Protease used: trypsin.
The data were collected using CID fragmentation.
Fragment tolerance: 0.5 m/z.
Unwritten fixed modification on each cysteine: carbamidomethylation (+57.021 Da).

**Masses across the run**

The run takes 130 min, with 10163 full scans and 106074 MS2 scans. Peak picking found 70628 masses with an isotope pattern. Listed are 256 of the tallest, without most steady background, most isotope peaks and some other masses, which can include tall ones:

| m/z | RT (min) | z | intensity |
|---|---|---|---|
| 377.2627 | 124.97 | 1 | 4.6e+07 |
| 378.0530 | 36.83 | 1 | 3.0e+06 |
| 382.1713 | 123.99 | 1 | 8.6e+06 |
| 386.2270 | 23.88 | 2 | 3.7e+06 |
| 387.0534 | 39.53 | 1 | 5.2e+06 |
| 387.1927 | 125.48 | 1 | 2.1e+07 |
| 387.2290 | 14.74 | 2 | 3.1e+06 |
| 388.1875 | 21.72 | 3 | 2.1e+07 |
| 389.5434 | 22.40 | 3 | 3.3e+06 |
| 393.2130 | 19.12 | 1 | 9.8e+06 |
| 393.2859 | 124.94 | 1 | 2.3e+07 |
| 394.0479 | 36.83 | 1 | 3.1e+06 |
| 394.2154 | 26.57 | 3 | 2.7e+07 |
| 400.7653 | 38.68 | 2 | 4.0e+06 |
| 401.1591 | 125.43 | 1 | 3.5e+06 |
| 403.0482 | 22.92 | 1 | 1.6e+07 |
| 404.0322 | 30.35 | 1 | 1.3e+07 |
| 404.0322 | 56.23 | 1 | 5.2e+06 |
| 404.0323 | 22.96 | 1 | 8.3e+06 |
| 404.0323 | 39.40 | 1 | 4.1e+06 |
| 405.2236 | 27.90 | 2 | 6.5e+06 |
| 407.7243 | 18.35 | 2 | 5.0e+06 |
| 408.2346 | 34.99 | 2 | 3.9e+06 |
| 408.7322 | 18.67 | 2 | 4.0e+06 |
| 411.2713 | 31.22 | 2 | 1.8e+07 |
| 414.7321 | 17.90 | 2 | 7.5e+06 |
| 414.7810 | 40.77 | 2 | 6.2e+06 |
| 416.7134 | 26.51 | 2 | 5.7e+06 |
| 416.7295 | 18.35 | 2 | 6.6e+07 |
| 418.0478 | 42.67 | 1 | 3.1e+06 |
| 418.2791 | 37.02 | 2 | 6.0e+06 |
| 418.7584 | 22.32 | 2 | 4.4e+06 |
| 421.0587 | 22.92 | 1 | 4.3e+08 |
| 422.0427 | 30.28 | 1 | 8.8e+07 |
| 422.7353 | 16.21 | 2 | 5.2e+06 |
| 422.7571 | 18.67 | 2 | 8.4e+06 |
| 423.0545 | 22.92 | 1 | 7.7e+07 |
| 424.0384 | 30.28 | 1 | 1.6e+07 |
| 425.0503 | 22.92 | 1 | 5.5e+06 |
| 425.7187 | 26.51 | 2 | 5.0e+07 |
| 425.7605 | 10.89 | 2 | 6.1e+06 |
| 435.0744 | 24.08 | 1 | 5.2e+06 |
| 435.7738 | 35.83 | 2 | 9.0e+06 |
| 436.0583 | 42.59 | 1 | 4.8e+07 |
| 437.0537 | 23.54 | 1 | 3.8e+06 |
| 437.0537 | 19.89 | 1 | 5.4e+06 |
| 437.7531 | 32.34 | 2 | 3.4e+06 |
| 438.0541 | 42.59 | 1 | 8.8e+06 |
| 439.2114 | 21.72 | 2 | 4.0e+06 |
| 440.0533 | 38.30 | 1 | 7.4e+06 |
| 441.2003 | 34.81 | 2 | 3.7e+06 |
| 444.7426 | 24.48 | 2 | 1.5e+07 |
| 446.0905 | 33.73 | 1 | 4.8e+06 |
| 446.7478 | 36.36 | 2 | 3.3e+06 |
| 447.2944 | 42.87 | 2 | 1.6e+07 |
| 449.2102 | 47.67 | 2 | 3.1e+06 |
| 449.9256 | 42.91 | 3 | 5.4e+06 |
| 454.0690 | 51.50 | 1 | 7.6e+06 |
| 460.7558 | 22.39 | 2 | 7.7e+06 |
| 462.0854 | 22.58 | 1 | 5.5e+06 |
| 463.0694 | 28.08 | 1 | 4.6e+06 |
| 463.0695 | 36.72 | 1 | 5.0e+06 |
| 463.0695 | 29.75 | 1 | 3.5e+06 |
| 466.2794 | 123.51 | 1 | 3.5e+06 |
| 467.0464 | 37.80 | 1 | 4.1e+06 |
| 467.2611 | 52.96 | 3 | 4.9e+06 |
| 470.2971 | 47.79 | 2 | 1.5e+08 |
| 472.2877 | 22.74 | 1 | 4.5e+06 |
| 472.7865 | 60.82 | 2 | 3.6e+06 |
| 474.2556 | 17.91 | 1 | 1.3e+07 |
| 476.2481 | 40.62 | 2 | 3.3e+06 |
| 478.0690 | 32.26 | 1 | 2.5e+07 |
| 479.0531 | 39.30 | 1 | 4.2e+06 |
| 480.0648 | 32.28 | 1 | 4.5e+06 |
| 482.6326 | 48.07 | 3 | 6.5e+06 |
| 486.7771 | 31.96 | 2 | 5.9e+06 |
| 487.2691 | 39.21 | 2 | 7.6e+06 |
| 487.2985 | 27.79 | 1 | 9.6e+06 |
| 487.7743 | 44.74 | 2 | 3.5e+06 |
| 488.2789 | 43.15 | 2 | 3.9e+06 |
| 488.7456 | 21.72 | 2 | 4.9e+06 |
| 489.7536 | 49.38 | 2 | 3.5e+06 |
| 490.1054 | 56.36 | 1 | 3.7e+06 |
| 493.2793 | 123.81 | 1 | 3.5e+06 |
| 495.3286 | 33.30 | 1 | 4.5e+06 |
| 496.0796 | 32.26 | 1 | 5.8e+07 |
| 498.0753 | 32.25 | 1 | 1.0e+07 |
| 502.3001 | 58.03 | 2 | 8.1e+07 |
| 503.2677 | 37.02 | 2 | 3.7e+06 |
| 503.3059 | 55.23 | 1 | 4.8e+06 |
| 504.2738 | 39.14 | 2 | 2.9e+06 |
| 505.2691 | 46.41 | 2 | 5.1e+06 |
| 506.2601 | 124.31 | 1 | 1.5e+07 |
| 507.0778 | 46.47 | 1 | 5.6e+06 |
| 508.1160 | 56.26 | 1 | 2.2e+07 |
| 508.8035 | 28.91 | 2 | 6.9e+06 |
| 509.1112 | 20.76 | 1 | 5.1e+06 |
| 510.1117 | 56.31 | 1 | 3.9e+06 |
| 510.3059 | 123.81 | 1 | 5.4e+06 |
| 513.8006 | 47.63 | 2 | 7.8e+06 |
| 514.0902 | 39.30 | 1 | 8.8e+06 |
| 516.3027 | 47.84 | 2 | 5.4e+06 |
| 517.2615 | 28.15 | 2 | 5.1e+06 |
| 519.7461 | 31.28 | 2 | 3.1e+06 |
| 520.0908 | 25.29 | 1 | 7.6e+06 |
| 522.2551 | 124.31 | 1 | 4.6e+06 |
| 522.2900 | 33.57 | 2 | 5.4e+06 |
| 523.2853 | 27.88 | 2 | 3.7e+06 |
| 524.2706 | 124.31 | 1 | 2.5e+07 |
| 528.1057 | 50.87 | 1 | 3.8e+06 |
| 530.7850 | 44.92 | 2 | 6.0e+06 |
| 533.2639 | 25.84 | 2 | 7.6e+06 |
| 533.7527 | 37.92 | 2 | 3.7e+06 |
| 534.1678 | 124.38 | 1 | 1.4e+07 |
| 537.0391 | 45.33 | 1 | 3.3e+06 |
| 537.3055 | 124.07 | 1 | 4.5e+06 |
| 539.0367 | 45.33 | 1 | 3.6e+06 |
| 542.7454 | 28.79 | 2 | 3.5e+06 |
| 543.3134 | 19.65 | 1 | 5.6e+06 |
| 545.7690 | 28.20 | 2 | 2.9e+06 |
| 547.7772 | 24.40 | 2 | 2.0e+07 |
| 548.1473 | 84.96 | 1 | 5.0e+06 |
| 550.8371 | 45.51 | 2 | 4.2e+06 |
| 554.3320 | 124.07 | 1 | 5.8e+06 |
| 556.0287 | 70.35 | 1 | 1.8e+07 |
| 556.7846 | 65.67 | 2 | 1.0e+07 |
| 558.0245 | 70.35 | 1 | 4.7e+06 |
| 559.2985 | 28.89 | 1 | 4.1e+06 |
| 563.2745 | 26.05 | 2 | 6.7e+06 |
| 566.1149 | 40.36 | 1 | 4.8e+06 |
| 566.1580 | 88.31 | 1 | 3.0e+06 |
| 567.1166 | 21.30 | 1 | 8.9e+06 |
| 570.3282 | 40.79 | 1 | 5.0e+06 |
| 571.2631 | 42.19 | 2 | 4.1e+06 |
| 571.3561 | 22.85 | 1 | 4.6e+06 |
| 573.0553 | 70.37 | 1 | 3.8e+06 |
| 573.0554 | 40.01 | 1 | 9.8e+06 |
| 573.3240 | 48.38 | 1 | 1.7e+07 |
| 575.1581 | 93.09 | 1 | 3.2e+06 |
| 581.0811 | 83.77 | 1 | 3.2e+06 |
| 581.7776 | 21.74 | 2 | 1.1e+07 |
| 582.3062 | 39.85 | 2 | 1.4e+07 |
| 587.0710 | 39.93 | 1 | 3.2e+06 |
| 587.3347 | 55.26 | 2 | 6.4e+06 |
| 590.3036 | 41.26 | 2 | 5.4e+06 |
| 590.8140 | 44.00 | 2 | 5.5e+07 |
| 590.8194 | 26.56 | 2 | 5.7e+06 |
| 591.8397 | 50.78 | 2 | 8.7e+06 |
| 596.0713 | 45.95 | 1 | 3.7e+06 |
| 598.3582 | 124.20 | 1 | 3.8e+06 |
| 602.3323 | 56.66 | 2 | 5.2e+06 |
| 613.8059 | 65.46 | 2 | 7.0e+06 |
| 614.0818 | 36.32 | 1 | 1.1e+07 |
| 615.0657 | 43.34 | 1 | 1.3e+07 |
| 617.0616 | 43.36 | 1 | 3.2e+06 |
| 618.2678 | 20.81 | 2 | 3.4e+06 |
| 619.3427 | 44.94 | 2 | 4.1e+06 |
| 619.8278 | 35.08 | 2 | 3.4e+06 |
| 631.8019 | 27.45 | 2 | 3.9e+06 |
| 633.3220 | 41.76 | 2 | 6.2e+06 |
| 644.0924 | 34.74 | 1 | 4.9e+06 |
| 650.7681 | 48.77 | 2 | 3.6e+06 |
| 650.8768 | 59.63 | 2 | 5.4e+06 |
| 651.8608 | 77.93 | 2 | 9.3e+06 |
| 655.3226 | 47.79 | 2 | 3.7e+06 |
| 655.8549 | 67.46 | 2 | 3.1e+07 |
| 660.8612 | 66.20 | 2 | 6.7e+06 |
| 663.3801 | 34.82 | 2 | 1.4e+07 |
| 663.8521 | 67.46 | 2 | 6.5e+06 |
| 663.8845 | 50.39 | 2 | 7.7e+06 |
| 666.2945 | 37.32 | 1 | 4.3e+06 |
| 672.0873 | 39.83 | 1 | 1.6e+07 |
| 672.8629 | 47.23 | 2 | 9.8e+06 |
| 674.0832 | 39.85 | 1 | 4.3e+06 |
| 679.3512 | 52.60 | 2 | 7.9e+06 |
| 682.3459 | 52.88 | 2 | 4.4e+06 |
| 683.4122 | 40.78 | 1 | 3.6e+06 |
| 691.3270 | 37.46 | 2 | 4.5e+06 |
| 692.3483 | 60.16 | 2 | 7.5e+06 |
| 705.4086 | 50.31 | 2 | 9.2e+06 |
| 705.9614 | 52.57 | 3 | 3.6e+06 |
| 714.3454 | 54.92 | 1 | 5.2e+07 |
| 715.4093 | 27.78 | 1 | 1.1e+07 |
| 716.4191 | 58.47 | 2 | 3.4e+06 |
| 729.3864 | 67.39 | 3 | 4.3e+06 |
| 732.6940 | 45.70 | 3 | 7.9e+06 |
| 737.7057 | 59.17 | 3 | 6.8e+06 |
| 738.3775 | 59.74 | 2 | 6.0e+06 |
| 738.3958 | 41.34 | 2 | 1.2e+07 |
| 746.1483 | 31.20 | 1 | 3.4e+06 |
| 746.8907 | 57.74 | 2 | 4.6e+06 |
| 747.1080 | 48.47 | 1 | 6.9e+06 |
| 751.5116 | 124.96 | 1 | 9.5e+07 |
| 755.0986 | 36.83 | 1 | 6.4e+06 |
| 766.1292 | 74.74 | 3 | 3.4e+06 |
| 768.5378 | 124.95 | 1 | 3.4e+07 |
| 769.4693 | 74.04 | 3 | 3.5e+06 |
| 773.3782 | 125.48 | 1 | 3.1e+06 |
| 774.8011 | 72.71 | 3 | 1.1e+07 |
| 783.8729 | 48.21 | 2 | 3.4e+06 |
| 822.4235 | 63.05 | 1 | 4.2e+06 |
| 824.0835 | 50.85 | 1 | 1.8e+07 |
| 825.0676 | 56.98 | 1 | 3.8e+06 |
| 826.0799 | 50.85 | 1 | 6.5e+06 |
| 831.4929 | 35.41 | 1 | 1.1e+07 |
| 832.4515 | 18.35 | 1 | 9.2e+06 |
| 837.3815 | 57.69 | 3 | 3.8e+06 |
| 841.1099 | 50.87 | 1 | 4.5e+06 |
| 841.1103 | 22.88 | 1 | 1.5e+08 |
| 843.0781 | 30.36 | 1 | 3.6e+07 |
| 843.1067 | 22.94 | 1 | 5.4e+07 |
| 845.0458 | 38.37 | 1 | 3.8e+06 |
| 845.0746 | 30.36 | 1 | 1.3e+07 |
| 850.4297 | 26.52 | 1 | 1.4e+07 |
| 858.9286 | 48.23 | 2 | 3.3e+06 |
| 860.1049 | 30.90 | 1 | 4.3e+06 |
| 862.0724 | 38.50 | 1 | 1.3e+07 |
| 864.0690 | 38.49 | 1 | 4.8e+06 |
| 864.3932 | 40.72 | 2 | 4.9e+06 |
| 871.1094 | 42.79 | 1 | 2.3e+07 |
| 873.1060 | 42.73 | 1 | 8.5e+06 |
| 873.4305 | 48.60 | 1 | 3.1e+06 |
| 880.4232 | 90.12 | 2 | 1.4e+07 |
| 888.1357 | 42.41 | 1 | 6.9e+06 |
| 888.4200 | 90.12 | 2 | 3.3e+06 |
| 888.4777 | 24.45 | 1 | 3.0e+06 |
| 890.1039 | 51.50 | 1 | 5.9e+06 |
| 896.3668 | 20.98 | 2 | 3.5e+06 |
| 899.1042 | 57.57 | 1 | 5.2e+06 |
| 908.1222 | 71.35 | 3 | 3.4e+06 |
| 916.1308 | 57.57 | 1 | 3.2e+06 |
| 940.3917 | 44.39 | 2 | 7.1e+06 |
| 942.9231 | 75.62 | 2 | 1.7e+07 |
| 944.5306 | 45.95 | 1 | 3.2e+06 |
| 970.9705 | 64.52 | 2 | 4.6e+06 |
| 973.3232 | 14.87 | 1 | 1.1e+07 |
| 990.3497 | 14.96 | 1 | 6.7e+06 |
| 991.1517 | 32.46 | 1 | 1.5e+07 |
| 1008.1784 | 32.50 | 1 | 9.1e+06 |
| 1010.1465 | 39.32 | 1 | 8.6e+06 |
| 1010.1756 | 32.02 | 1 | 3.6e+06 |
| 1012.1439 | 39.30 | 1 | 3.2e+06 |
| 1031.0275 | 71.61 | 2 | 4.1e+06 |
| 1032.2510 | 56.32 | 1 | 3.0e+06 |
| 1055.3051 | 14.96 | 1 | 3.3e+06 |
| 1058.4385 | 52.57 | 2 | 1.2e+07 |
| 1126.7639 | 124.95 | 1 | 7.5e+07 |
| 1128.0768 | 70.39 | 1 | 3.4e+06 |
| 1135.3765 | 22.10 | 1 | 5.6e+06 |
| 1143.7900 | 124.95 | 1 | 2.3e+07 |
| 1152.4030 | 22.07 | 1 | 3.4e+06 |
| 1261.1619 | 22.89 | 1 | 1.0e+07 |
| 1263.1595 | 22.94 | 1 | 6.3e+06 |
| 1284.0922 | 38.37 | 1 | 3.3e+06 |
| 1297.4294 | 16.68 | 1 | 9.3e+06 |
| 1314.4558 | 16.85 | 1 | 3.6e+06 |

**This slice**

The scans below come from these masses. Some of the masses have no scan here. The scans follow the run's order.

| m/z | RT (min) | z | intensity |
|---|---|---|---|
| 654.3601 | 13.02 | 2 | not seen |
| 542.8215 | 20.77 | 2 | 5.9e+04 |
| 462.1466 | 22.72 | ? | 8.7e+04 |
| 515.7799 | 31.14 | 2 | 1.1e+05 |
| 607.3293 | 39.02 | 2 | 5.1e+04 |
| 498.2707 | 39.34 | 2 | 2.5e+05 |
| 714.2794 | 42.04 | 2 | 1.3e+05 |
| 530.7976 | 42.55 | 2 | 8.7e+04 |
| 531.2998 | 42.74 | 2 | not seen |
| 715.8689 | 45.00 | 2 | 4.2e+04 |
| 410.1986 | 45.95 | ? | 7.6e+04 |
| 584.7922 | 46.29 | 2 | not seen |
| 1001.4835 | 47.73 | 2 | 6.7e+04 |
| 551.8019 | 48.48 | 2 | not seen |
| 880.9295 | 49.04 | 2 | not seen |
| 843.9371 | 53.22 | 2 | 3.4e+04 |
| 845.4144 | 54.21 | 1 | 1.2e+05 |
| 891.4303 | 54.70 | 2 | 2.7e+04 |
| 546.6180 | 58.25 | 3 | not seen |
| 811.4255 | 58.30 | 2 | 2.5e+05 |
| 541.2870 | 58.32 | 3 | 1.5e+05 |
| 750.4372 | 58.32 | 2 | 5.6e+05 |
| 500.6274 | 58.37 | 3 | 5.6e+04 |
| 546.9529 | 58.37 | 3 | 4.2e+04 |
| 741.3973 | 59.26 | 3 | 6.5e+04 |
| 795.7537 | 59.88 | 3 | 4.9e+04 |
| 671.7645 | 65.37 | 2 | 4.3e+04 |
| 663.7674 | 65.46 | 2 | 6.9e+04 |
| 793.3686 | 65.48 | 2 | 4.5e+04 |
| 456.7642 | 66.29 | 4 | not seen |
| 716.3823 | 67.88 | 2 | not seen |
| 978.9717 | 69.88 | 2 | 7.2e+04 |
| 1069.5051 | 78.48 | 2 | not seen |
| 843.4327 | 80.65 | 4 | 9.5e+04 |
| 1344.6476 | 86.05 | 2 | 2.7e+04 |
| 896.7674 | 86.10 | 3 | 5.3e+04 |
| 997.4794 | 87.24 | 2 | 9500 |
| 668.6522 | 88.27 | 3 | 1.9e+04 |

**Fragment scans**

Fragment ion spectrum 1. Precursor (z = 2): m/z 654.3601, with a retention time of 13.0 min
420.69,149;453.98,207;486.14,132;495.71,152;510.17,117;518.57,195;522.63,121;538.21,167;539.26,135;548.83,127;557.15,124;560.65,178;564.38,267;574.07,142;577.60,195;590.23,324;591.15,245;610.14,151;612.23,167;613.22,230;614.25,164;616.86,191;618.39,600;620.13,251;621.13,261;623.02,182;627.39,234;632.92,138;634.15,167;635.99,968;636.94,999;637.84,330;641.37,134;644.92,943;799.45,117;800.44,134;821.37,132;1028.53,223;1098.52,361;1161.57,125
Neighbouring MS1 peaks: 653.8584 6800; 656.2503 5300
Annotation:
mz,ion
486.14,y4
799.45,y7 +NAK
1098.52,y10 +AVE
618.39,y11²⁺ +H
821.37,b8
644.92,prec-H2O²⁺
Peptide call: AHAVENAKPLEK selected as M+1
Probability: 60%

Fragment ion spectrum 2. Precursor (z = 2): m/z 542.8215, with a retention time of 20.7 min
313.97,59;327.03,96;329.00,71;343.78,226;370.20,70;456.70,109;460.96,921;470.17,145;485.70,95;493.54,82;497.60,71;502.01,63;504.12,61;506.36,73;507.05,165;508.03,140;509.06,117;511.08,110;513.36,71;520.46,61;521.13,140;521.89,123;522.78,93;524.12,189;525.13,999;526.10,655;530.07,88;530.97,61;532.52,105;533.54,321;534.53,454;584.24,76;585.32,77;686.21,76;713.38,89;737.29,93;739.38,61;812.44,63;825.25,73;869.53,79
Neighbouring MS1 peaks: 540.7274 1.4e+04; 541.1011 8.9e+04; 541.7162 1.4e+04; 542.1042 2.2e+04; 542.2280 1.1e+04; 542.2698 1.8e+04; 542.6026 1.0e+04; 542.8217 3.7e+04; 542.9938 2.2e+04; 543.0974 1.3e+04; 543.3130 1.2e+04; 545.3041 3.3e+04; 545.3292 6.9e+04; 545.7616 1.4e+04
Annotation:
mz,ion
585.32,y5
713.38,y6 +K
812.44,y7 +V
869.53,y8 +G
485.70,y9²⁺ +T
825.25,b8
470.17,y4-H2O or b9²⁺
533.54,prec-H2O²⁺
Peptide call: NTGVKPEVLK
Probability: 90%

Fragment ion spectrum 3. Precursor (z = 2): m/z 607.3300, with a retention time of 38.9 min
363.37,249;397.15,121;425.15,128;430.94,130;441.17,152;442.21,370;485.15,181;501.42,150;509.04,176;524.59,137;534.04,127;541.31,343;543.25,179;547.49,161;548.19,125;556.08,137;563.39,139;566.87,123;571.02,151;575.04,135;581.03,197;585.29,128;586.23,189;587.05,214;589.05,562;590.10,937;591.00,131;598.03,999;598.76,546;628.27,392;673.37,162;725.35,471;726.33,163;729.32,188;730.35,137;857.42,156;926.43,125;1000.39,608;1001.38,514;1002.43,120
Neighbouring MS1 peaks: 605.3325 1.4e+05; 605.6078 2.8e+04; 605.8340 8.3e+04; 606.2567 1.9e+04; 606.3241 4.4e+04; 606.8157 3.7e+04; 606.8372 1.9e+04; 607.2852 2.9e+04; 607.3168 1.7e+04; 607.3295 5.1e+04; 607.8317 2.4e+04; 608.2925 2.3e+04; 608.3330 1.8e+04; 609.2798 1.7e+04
Annotation:
mz,ion
541.31,y5
628.27,y6 +S
729.32,y7 +T
857.42,y8 +Q
543.25,y10²⁺ +LD
485.15,b5
586.23,b6 +T
673.37,b7 +S
926.43,b10 +GPV
598.03,prec-H2O²⁺
Peptide call: GALDQTSGPVLR
Probability: 99%

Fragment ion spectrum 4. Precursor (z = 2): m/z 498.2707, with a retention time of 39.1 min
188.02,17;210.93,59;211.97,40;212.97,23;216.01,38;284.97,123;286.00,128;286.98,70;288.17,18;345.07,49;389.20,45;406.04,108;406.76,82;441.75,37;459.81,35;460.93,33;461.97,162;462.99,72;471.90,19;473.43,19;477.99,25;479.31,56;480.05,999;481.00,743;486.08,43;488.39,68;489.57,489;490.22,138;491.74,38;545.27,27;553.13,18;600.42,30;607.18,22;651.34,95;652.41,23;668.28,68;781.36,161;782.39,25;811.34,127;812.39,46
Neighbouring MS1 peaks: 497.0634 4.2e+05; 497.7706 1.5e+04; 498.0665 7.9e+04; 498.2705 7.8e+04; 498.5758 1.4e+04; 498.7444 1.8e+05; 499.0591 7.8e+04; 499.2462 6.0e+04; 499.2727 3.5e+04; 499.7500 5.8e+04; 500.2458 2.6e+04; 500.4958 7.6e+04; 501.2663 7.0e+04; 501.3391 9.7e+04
Annotation:
mz,ion
288.17,y2 +IR
389.20,y3 +T
488.39,y4 +V
651.34,y5 +Y
811.34,y6 +C
406.04,y6²⁺
441.75,y7²⁺ +A
345.07,b3 +IAC
607.18,b5 +YV
489.57,prec-H2O²⁺
652.41,y5 isotope
812.39,y6 isotope
Peptide call: IACYVTIR
Probability: 99%

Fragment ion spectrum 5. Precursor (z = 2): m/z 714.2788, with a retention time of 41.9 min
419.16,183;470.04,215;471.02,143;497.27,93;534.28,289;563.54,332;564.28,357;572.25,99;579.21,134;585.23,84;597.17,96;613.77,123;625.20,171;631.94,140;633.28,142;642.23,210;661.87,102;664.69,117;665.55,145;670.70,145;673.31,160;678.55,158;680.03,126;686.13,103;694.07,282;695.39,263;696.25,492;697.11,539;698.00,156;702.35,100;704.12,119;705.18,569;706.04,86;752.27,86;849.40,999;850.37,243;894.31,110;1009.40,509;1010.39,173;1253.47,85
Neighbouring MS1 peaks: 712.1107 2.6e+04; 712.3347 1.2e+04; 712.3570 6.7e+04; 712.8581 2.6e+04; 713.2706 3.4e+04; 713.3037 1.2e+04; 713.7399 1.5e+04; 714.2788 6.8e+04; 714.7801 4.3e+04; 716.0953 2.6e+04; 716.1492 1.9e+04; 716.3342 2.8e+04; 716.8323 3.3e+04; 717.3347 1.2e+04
Annotation:
mz,ion
534.28,y4
752.27,y6 +SM
849.40,y7 +P
1009.40,y8 +C
585.23,y9²⁺ +C
613.77,y10²⁺ +G
642.23,y11²⁺ +G
670.70,y12²⁺ +G
579.21,b6
894.31,b9 +PSM
1253.47,b12 +DLM
419.16,b5 or y3
705.18,prec-H2O²⁺
850.37,y7 isotope
1010.39,y8 isotope
Peptide call: SGGGCCPSMDLMR
Probability: 99%

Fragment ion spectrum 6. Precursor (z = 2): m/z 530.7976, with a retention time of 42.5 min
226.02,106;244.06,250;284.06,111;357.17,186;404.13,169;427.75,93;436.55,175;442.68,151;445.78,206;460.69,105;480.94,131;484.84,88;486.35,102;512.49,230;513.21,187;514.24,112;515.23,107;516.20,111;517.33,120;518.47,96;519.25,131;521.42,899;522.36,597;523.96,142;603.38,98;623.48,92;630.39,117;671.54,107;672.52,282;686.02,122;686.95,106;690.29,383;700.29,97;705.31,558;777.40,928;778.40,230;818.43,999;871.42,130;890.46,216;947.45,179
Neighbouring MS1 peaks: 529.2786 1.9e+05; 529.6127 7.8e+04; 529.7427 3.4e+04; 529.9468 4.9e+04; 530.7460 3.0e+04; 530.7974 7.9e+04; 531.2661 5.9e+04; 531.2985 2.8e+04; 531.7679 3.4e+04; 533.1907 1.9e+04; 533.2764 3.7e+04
Annotation:
mz,ion
603.38,y5
690.29,y6 +S
777.40,y7 +S
890.46,y8 +I
445.78,y8²⁺
947.45,y9 +G
284.06,b3 +LGI
700.29,b7
244.06,y2-H2O
521.42,prec-H2O²⁺
778.40,y7 isotope
Peptide call: LGISSEIVDK
Probability: 99%

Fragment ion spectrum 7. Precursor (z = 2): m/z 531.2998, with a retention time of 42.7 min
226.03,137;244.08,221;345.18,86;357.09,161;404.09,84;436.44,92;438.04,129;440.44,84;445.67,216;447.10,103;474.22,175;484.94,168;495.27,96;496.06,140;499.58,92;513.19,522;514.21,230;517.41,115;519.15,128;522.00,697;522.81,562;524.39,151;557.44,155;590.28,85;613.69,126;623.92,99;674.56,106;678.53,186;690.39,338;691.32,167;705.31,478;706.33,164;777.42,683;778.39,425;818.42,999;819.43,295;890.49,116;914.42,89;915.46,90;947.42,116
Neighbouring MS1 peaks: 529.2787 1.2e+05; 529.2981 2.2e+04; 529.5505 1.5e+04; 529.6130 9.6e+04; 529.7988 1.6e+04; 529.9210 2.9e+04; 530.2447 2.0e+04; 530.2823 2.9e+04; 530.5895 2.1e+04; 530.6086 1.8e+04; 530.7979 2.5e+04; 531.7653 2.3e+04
Annotation:
mz,ion
474.22,y4
690.39,y6 +SE
777.42,y7 +S
890.49,y8 +I
445.67,y8²⁺
947.42,y9 +G
914.42,b9
244.08,y2-H2O
522.00,prec-H2O²⁺
691.32,y6 isotope
778.39,y7 isotope
Peptide call: LGISSEIVDK selected as M+1
Probability: 99%

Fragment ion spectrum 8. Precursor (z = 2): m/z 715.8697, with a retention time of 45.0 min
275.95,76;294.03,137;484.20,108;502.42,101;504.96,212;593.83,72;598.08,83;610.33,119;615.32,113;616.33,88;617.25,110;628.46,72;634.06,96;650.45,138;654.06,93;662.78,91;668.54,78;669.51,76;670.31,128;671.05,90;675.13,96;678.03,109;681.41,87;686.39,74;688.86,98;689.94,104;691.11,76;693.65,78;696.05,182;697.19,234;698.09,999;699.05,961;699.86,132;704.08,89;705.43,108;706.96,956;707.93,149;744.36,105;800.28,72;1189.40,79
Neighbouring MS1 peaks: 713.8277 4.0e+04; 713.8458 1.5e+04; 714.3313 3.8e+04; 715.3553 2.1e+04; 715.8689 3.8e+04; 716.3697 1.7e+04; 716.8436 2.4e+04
Annotation:
mz,ion
502.42,y4
615.32,y5 +I
744.36,y6 +E
1189.40,y10
484.20,b4-H2O
670.31,b6-NH3
706.96,prec-H2O²⁺
Peptide call: QLMENAEIQNIK
Probability: 90%

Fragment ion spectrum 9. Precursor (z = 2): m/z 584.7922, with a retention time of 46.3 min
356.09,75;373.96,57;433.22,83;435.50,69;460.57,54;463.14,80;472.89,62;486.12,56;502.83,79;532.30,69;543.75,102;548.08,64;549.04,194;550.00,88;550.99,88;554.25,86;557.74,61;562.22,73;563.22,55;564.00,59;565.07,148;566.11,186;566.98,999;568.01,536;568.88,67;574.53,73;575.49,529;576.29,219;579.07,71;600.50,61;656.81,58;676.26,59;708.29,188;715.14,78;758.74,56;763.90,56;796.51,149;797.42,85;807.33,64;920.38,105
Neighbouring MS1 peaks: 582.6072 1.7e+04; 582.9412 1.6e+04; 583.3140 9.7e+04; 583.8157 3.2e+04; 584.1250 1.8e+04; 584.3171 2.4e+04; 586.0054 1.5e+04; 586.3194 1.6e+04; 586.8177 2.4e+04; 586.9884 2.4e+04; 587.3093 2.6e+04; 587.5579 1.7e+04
Annotation:
mz,ion
463.14,y4
708.29,y6 +NM
807.33,y7 +V
920.38,y8 +L
433.22,a4
Peptide call: FTLVNMSSNR
Probability: 98%

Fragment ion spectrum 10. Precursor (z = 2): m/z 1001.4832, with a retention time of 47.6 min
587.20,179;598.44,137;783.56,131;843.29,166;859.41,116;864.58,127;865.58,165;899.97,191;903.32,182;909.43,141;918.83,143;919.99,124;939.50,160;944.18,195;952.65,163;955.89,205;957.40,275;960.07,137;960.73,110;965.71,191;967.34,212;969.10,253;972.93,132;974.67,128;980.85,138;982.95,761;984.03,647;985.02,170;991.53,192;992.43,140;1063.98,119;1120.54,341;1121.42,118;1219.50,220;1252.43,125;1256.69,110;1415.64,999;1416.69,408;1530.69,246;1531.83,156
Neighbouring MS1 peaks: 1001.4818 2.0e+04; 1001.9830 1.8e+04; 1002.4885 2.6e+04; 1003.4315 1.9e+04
Annotation:
mz,ion
991.53,y11
1120.54,y12 +E
1219.50,y13 +V
1415.64,y15 +PV
1530.69,y16 +D
587.20,b6
1121.42,y12 isotope
1416.69,y15 isotope
1531.83,y16 isotope
Peptide call: VEATADPVVETTADAAAGDAK
Probability: 90%

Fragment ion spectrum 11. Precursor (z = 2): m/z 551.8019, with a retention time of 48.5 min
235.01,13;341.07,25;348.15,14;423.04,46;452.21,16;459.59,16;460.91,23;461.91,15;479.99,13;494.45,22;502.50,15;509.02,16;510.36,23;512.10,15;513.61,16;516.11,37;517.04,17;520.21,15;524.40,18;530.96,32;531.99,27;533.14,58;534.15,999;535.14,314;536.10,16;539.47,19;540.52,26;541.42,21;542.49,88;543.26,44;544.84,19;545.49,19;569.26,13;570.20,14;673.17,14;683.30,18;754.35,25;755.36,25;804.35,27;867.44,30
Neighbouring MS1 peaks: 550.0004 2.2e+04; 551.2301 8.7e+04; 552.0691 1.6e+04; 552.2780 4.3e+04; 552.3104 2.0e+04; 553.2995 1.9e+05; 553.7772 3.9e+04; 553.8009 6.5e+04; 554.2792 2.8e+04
Annotation:
mz,ion
754.35,y7
867.44,y8 +L
533.14,b5
516.11,b5-NH3
542.49,prec-H2O²⁺
517.04,b5-NH3 isotope
Peptide call: SFLANPDLPK selected as M+1
Probability: 60%

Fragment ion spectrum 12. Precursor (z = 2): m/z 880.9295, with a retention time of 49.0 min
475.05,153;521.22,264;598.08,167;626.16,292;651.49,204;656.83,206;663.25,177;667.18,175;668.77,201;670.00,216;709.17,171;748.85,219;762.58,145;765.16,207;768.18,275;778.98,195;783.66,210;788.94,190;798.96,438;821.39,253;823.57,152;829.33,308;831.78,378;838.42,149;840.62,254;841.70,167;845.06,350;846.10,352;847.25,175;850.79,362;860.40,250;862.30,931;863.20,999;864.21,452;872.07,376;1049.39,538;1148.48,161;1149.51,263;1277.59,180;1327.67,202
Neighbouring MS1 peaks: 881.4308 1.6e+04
Annotation:
mz,ion
521.22,y5
663.25,y7 +AA
1049.39,y10 +EQE
1148.48,y11 +V
1327.67,b12
823.57,b7-H2O
872.07,prec-H2O²⁺
Peptide call: LLEEQVEQEAASSAEK
Probability: 90%

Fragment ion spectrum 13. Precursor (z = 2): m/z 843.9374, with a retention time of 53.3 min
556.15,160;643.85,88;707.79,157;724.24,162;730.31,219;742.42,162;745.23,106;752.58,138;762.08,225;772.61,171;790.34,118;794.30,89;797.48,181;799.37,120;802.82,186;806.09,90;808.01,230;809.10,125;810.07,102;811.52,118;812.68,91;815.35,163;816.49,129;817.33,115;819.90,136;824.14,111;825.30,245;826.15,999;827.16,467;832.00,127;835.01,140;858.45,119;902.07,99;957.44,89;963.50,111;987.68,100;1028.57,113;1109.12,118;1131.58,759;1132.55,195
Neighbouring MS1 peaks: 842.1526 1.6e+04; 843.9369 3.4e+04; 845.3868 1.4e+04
Annotation:
mz,ion
963.50,y8
1131.58,y10 +PA
556.15,b5
724.24,b7 +PA
835.01,prec-H2O²⁺
1132.55,y10 isotope
Peptide call: IIEEAPAPNVTTEFR
Probability: 60%

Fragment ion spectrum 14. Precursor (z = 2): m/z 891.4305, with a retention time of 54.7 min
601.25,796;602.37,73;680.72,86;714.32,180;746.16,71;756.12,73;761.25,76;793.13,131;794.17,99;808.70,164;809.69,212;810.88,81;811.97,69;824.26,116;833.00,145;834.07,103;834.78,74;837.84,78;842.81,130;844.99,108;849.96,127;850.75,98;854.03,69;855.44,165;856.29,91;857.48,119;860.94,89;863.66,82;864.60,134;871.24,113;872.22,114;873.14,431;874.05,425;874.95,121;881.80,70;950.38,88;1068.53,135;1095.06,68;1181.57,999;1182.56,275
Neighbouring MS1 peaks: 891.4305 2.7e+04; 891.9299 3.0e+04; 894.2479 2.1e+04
Annotation:
mz,ion
601.25,y6
714.32,y7 +I
834.78,y16²⁺
1068.53,b10
1181.57,b11 +I
602.37,y6 isotope
1182.56,b11 isotope
Peptide call: LDRPADGDEVIPGAEEV
Probability: 85%

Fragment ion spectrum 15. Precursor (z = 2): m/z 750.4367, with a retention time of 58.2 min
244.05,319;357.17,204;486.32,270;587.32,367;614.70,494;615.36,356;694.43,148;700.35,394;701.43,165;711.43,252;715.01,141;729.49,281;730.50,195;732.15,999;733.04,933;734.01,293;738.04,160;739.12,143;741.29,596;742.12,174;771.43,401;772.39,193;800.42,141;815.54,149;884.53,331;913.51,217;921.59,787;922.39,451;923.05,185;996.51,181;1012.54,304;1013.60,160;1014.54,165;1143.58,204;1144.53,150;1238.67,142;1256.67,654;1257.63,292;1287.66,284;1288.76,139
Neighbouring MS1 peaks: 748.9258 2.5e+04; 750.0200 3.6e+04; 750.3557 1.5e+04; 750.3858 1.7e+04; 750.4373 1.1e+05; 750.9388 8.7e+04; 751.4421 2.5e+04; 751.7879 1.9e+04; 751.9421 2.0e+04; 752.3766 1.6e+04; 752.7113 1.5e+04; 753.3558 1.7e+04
Annotation:
mz,ion
244.05,y2 +PK
357.17,y3 +I
486.32,y4 +E
587.32,y5 +T
700.35,y6 +L
771.43,y7 +A
884.53,y8 +L
1012.54,y10 +GA
1287.66,y13 +SST
729.49,b8
800.42,b9 +A
913.51,b10 +L
1014.54,b11 +T
1143.58,b12 +E
1256.67,b13 +I
711.43,b8-H2O
996.51,b11-H2O
1238.67,b13-H2O
741.29,prec-H2O²⁺
701.43,y6 isotope
772.39,y7 isotope
1013.60,y10 isotope
1144.53,b12 isotope
1257.63,b13 isotope
1288.76,y13 isotope
Peptide call: IVSSTGALALTEIPK
Probability: 99%

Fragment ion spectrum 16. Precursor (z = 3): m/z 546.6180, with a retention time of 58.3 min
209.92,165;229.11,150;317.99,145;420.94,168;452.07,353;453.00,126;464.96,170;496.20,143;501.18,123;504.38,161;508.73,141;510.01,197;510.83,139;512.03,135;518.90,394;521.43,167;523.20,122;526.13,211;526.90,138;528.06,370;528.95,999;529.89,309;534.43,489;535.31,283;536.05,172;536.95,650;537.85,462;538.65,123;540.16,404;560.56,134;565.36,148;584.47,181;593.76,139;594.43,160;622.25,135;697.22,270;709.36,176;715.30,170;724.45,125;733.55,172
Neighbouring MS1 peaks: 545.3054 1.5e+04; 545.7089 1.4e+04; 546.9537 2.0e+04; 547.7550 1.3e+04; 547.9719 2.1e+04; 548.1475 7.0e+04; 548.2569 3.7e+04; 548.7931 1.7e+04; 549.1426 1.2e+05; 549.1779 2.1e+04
Annotation:
mz,ion
452.07,y4
565.36,y5 +I
622.25,y6 +G
709.36,y7 +S
518.90,y10²⁺ +IVD
733.55,y14²⁺
501.18,b5
715.30,b7 +TI
508.73,b10²⁺ +VDS
536.95,b11²⁺ +G
593.76,b12²⁺ +I
697.22,b7-H2O
453.00,y4 isotope
Peptide call: ATNTLTIVDSGIGM[+15.9949]TK
Probability: 99%

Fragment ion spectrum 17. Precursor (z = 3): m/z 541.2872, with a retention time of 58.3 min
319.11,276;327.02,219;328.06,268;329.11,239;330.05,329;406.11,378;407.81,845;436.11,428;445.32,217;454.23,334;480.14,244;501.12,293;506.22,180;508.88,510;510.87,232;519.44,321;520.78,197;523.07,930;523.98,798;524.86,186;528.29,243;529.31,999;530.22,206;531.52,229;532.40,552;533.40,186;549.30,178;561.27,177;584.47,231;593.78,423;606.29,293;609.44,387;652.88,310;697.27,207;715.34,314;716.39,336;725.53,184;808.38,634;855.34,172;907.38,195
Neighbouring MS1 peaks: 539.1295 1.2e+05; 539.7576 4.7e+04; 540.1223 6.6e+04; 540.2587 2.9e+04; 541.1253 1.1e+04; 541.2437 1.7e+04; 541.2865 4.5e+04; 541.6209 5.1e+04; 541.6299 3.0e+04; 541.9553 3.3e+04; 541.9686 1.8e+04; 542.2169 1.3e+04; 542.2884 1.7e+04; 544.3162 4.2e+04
Compared with scan 16, the neutral mass is about 15.99 Da lighter. The peaks in common include scan 16's b5, b7, b10²⁺ and b12²⁺. Moved by the same mass, divided by the ion's charge: that scan's y4 to 436.11, y5 to 549.30, y6 to 606.29, y10²⁺ to 510.87, y14²⁺ to 725.53.
Annotation:
mz,ion
436.11,y4
549.30,y5 +I
606.29,y6 +G
808.38,y8 +DS
907.38,y9 +V
454.23,y9²⁺
510.87,y10²⁺ +I
561.27,y11²⁺ +T
725.53,y14²⁺ +NTL
501.12,b5
715.34,b7 +TI
407.81,b8²⁺ +V
508.88,b10²⁺ +DS
593.78,b12²⁺ +GI
445.32,y9-H2O²⁺
697.27,b7-H2O
528.29,b11-H2O²⁺
Peptide call: ATNTLTIVDSGIGMTK
Probability: 99%

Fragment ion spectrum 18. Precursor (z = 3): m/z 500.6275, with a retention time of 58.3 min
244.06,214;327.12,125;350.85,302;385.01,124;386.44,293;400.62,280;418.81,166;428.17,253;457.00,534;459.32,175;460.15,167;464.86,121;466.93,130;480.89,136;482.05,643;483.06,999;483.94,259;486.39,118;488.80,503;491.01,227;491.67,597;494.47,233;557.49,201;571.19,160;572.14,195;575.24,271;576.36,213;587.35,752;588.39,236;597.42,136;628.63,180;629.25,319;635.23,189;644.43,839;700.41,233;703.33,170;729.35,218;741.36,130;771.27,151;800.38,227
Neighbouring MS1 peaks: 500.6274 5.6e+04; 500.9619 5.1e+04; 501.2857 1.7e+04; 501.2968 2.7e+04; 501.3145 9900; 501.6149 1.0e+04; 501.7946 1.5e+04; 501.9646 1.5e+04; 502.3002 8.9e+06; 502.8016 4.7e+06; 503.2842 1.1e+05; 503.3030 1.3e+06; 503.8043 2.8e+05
The same neutral mass as scan 15, in a different charge state and at about the same time. The peaks in common include that scan's b8, b9, y2, y5 and y6.
Annotation:
mz,ion
244.06,y2 +PK
587.35,y5 +TEI
700.41,y6 +L
350.85,y6²⁺
386.44,y7²⁺ +A
557.49,y11²⁺
644.43,y13²⁺ +SS
729.35,b8
800.38,b9 +A
400.62,b9²⁺
457.00,b10²⁺ +L
629.25,b13²⁺ +TEI
588.39,y5 isotope
Peptide call: IVSSTGALALTEIPK
Probability: 99%

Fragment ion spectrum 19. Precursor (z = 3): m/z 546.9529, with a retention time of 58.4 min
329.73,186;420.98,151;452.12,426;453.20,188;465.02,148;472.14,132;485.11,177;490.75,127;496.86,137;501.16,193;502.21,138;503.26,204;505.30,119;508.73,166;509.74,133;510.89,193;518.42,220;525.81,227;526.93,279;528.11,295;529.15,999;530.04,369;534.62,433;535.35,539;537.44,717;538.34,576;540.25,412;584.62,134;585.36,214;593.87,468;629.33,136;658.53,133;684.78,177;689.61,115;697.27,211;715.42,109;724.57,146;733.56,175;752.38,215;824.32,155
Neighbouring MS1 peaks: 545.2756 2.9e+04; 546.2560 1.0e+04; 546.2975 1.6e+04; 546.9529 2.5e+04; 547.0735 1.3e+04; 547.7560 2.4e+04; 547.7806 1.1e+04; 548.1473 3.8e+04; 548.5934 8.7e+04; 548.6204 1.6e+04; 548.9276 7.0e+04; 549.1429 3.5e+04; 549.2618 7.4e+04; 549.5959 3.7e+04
Annotation:
mz,ion
452.12,y4
824.32,y8
733.56,y14²⁺
501.16,b5
715.42,b7 +TI
508.73,b10²⁺ +VDS
537.44,b11²⁺ +G
593.87,b12²⁺ +I
Peptide call: ATNTLTIVDSGIGM[+15.9949]TK selected as M+1
Probability: 90%

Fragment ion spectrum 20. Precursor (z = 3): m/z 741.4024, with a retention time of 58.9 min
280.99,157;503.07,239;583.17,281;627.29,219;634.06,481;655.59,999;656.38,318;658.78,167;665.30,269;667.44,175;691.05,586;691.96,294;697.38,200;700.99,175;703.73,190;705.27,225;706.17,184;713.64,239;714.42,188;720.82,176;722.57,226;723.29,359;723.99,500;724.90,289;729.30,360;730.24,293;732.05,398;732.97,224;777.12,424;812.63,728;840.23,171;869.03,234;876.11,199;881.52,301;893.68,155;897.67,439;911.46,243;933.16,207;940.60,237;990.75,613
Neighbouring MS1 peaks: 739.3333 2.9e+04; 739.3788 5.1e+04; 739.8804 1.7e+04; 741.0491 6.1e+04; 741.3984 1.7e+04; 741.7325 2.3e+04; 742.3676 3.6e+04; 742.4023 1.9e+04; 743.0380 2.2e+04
Annotation: -
Peptide call: not identified

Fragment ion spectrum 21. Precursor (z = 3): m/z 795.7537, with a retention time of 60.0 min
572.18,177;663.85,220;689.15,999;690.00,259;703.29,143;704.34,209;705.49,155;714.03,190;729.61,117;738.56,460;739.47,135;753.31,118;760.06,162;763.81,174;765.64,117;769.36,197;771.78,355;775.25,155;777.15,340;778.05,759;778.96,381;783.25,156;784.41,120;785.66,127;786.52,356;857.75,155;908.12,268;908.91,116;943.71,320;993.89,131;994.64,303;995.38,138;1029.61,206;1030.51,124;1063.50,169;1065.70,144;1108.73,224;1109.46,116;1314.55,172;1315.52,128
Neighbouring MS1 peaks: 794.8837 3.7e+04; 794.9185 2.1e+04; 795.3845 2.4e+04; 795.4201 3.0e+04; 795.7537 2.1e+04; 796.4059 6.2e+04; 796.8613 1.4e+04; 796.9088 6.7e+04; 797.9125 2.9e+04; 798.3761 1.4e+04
Annotation:
mz,ion
703.29,y6
857.75,y15²⁺
572.18,y15³⁺
908.12,y16²⁺ +T
943.71,y17²⁺ +A
993.89,y18²⁺ +T
1029.61,y19²⁺ +A
1108.73,y21²⁺ +SA
771.78,y22³⁺ +P
663.85,b14²⁺
777.15,b16²⁺ +VQ
Peptide call: APSAATATGFLTVHVQEQSELVK selected as M+1
Probability: 90%

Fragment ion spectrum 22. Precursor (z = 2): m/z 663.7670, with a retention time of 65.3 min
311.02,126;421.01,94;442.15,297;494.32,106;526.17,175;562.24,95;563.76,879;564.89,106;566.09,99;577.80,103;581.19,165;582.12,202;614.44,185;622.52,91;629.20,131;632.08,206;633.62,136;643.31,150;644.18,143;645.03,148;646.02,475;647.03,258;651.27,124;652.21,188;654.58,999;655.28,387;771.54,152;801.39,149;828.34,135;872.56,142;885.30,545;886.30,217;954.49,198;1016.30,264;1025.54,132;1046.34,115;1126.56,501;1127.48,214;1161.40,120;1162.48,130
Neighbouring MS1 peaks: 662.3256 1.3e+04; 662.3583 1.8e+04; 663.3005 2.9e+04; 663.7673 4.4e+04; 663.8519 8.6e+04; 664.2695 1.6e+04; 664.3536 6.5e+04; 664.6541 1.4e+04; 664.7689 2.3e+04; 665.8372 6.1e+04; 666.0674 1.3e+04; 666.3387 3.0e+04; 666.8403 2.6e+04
Annotation:
mz,ion
526.17,y5
828.34,y9
885.30,y10 +G
1016.30,y11 +M
311.02,b4
442.15,b5 +M
801.39,b10
1046.34,b13 +GGM
1161.40,b14 +D
652.21,b9-H2O
654.58,prec-H2O²⁺
886.30,y10 isotope
Peptide call: AAPAMGGGGMGGMDF
Probability: 99%

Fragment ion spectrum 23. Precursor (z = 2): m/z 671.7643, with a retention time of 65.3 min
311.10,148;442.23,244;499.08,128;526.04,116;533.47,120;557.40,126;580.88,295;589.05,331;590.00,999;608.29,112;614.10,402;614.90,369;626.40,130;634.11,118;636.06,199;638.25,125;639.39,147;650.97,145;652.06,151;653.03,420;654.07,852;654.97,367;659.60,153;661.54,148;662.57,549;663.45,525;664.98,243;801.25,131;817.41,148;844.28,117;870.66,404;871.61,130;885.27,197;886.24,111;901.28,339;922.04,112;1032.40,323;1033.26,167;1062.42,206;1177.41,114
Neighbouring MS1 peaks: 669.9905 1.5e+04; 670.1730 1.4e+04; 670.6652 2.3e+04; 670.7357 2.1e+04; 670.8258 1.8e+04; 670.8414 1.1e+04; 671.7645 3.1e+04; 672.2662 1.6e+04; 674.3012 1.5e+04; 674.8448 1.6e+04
Relative to scan 22, the neutral mass is about 15.99 Da heavier. Recurring here: that scan's b4 and b5. Moved by the same mass: that scan's b10 to 817.41, b13 to 1062.42, b14 to 1177.41, y9 to 844.28, y10 to 901.28.
Annotation:
mz,ion
844.28,y9
901.28,y10 +G
1032.40,y11 +M
311.10,b4
442.23,b5 +M
817.41,b10
1062.42,b13 +GGM
1177.41,b14 +D
662.57,prec-H2O²⁺
1033.26,y11 isotope
Peptide call: AAPAMGGGGM[+15.9949]GGMDF
Probability: 80%
Other contenders: AAPAMGGGGMGGM[+15.9949]DF, 10%

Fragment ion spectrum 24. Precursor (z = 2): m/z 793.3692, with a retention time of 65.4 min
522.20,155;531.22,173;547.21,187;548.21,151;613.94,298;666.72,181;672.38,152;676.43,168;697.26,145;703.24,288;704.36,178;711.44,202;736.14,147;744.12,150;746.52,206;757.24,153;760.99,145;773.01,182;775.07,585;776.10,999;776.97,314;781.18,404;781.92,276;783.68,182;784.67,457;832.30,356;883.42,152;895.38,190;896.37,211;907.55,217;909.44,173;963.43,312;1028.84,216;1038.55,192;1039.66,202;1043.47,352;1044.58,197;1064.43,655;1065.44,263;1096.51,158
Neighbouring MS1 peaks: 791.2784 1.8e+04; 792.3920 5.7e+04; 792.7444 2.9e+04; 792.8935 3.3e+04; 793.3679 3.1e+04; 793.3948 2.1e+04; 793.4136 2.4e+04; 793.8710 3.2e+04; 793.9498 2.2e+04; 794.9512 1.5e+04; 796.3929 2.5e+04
Annotation:
mz,ion
703.24,y6
832.30,y7 +E
963.43,y8 +M
1064.43,y9 +T
522.20,b5
883.42,b8 +TME
1096.51,b10 +NV
784.67,prec-H2O²⁺
1065.44,y9 isotope
Peptide call: GFAFVTMENVEDAR
Probability: 90%

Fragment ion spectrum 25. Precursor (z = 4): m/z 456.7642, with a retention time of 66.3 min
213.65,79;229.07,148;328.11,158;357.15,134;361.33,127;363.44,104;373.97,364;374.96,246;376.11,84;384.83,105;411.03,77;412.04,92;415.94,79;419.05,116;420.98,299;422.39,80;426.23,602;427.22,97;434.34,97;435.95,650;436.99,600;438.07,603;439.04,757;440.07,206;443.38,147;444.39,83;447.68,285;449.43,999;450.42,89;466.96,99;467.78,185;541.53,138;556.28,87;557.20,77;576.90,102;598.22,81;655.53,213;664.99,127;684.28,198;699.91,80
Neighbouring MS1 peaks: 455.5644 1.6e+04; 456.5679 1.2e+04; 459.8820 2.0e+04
Annotation:
mz,ion
426.23,y4
213.65,y4²⁺
598.22,y6 +TA
384.83,y8²⁺ +GL
363.44,b7²⁺
699.91,b14²⁺
427.22,y4 isotope
Peptide call: TEKPVVAFIAGLTAPPGR
Probability: 90%

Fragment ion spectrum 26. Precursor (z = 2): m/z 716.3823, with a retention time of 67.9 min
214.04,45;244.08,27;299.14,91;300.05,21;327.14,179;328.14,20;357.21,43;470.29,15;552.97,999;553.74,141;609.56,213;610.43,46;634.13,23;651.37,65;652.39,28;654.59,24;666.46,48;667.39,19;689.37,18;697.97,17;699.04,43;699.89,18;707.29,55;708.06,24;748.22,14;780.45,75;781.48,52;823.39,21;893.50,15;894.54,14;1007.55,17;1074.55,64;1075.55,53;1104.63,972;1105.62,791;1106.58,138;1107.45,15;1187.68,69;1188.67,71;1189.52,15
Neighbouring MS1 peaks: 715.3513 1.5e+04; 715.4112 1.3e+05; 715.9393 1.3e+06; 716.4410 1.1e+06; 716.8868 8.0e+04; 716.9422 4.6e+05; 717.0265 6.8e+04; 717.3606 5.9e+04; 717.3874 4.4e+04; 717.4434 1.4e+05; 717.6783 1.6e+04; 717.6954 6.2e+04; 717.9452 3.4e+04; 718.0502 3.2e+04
Annotation:
mz,ion
327.14,y3 +PNP
666.46,y6 +ELP
1187.68,y12-H2O
1188.67,y12-NH3
707.29,prec-H2O²⁺
1189.52,y12-NH3 isotope
Peptide call: EPVGGARVELPPNP
Probability: 40%

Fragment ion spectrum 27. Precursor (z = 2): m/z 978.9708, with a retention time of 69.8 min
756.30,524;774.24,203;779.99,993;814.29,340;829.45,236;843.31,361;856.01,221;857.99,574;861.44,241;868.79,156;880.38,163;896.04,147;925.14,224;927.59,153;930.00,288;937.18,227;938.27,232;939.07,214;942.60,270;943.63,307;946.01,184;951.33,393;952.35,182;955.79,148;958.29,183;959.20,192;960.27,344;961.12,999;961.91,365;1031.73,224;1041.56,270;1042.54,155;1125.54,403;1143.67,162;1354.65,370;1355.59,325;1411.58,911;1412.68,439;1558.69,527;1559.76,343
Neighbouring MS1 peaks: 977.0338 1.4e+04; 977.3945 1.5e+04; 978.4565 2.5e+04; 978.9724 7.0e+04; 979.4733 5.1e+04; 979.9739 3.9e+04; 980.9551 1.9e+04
Annotation:
mz,ion
814.29,y8
1041.56,y10 +NI
1354.65,y13 +PSE
1411.58,y14 +G
1558.69,y15 +F
779.99,y15²⁺
829.45,y16²⁺ +V
857.99,y17²⁺ +G
1143.67,b11
1125.54,b11-H2O
1042.54,y10 isotope
1355.59,y13 isotope
1412.68,y14 isotope
1559.76,y15 isotope
Peptide call: EIGVFGPSENISSMSFAGK
Probability: 90%

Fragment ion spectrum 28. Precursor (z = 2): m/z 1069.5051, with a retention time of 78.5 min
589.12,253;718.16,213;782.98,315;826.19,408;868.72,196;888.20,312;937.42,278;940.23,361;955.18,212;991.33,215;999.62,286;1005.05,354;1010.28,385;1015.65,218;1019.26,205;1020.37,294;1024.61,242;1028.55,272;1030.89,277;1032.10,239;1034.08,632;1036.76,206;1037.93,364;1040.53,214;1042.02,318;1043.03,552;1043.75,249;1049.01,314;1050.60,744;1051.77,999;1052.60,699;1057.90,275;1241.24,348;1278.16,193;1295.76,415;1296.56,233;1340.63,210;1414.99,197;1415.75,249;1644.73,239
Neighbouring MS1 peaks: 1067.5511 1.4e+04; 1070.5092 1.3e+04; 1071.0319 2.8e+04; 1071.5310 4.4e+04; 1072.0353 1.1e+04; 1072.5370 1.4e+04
Annotation:
mz,ion
589.12,y5
718.16,y6 +E
888.20,y8 +VA
1051.77,y9 +Y
1295.76,y11 +DE
1644.73,b14-H2O
1052.60,y9 isotope
Peptide call: QLEETEIDEYVAEIEAEK
Probability: 90%

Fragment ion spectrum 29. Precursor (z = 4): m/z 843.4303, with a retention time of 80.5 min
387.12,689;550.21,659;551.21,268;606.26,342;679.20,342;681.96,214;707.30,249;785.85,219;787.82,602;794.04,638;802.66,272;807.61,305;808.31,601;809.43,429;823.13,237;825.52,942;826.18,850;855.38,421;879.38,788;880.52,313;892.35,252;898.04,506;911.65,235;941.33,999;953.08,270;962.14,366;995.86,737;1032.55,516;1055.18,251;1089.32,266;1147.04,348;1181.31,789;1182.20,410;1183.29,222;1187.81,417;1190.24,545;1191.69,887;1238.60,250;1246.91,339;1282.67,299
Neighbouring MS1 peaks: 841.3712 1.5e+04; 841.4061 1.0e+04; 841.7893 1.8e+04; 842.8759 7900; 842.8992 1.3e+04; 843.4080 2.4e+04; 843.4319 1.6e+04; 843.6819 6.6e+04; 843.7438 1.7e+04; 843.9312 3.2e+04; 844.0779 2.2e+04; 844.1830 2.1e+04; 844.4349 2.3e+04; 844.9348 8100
Annotation:
mz,ion
387.12,y3 +PDR
550.21,y4 +Y
679.20,y5 +E
808.31,y6 +E
879.38,y7 +A
1187.81,y20²⁺
1238.60,y21²⁺ +T
1032.55,b18²⁺
1089.32,b19²⁺ +L
1147.04,b20²⁺ +D
1190.24,b21²⁺ +S
794.04,b21³⁺
1246.91,b22²⁺ +L
1282.67,b23²⁺ +A
855.38,b23³⁺
941.33,b25³⁺ +EE
551.21,y4 isotope
880.52,y7 isotope
Peptide call: VHLVYANVTPEDILLKEELDSLAEEYPDR
Probability: 90%

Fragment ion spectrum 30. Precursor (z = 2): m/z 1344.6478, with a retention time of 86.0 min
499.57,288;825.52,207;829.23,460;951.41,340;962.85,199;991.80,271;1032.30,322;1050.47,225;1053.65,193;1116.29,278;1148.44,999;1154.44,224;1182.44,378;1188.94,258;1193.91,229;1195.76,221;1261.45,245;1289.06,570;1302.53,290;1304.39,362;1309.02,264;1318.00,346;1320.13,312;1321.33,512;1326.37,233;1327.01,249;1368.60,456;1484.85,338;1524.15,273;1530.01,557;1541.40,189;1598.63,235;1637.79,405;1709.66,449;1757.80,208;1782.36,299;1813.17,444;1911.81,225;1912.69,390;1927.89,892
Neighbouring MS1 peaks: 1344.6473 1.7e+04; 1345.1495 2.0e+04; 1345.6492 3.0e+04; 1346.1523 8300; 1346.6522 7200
Annotation:
mz,ion
1148.44,y11
1368.60,y13 +GY
1598.63,y15 +DD
1927.89,y18 +DIT
1302.53,b11-H2O
1709.66,b15-NH3
Peptide call: QDYQLIDITDDGYVSLLTESGNTK
Probability: 90%

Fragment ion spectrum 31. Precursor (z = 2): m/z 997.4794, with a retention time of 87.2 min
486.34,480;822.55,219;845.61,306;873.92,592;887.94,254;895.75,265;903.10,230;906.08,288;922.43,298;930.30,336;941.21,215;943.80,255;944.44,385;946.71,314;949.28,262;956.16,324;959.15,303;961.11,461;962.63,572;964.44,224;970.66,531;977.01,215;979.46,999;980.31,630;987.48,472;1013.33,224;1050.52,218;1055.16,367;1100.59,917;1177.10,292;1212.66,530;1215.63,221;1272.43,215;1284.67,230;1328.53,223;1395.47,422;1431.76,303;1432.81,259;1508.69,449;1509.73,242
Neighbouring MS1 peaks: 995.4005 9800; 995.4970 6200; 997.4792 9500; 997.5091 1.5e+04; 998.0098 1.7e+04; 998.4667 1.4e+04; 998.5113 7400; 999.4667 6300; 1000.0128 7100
Annotation:
mz,ion
922.43,y8
979.46,y9 +G
1050.52,y10 +A
873.92,y16²⁺
944.44,b8
1272.43,b12
980.31,y9 isotope
Peptide call: SCPELEDIAGSLVAETFR
Probability: 60%

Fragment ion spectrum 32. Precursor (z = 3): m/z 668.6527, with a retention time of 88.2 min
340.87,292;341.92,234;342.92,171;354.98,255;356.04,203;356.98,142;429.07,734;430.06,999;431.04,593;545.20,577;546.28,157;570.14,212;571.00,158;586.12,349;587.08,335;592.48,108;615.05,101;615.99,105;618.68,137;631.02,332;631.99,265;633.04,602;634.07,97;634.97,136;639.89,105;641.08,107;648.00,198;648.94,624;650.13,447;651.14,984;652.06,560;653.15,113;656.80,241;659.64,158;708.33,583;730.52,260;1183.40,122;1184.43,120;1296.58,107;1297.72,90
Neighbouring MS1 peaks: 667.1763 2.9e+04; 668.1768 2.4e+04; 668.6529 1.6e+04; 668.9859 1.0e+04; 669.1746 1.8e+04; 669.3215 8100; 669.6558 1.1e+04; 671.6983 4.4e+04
Annotation:
mz,ion
545.20,y4
708.33,y5 +Y
354.98,y5²⁺
586.12,y9²⁺
1183.40,b10
592.48,b10²⁺
1296.58,b11 +I
648.94,b11²⁺
730.52,b12²⁺ +Y
570.14,b5-H2O
639.89,b11-H2O²⁺
546.28,y4 isotope
1297.72,b11 isotope
Peptide call: DLTEEFVGEYIYPCLR
Probability: 90%

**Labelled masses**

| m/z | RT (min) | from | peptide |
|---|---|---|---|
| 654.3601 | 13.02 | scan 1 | AHAVENAKPLEK selected as M+1 (uncertain) |
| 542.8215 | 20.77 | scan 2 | NTGVKPEVLK |
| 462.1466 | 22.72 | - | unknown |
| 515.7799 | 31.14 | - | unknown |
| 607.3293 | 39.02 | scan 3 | GALDQTSGPVLR |
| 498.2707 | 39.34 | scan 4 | IACYVTIR |
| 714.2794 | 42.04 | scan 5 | SGGGCCPSMDLMR |
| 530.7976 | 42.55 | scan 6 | LGISSEIVDK |
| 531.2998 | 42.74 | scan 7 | LGISSEIVDK selected as M+1 |
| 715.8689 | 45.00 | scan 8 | QLMENAEIQNIK |
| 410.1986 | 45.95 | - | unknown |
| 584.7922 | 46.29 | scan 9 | FTLVNMSSNR |
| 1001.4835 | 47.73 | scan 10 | VEATADPVVETTADAAAGDAK |
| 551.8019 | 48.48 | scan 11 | SFLANPDLPK selected as M+1 (uncertain) |
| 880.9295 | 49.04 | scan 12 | LLEEQVEQEAASSAEK |
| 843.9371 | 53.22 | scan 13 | IIEEAPAPNVTTEFR (uncertain) |
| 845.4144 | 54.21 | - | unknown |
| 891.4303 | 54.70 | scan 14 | LDRPADGDEVIPGAEEV |
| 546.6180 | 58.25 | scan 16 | ATNTLTIVDSGIGM[+15.9949]TK |
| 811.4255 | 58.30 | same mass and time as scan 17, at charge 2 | ATNTLTIVDSGIGMTK |
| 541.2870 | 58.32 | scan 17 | ATNTLTIVDSGIGMTK |
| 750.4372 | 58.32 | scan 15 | IVSSTGALALTEIPK |
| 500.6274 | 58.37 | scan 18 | IVSSTGALALTEIPK |
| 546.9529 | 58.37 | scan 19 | ATNTLTIVDSGIGM[+15.9949]TK selected as M+1 |
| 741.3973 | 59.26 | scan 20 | unknown |
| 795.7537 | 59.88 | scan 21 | APSAATATGFLTVHVQEQSELVK selected as M+1 |
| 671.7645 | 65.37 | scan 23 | AAPAMGGGGM[+15.9949]GGMDF (site uncertain) |
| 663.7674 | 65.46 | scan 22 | AAPAMGGGGMGGMDF |
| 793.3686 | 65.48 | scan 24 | GFAFVTMENVEDAR |
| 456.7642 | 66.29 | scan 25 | TEKPVVAFIAGLTAPPGR |
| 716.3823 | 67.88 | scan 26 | EPVGGARVELPPNP (only a guess) |
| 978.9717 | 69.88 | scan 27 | EIGVFGPSENISSMSFAGK |
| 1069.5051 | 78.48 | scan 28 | QLEETEIDEYVAEIEAEK |
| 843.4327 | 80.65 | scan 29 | VHLVYANVTPEDILLKEELDSLAEEYPDR |
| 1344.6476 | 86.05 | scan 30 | QDYQLIDITDDGYVSLLTESGNTK |
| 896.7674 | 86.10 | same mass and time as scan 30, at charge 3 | QDYQLIDITDDGYVSLLTESGNTK |
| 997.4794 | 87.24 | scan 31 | SCPELEDIAGSLVAETFR (uncertain) |
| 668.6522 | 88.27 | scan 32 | DLTEEFVGEYIYPCLR |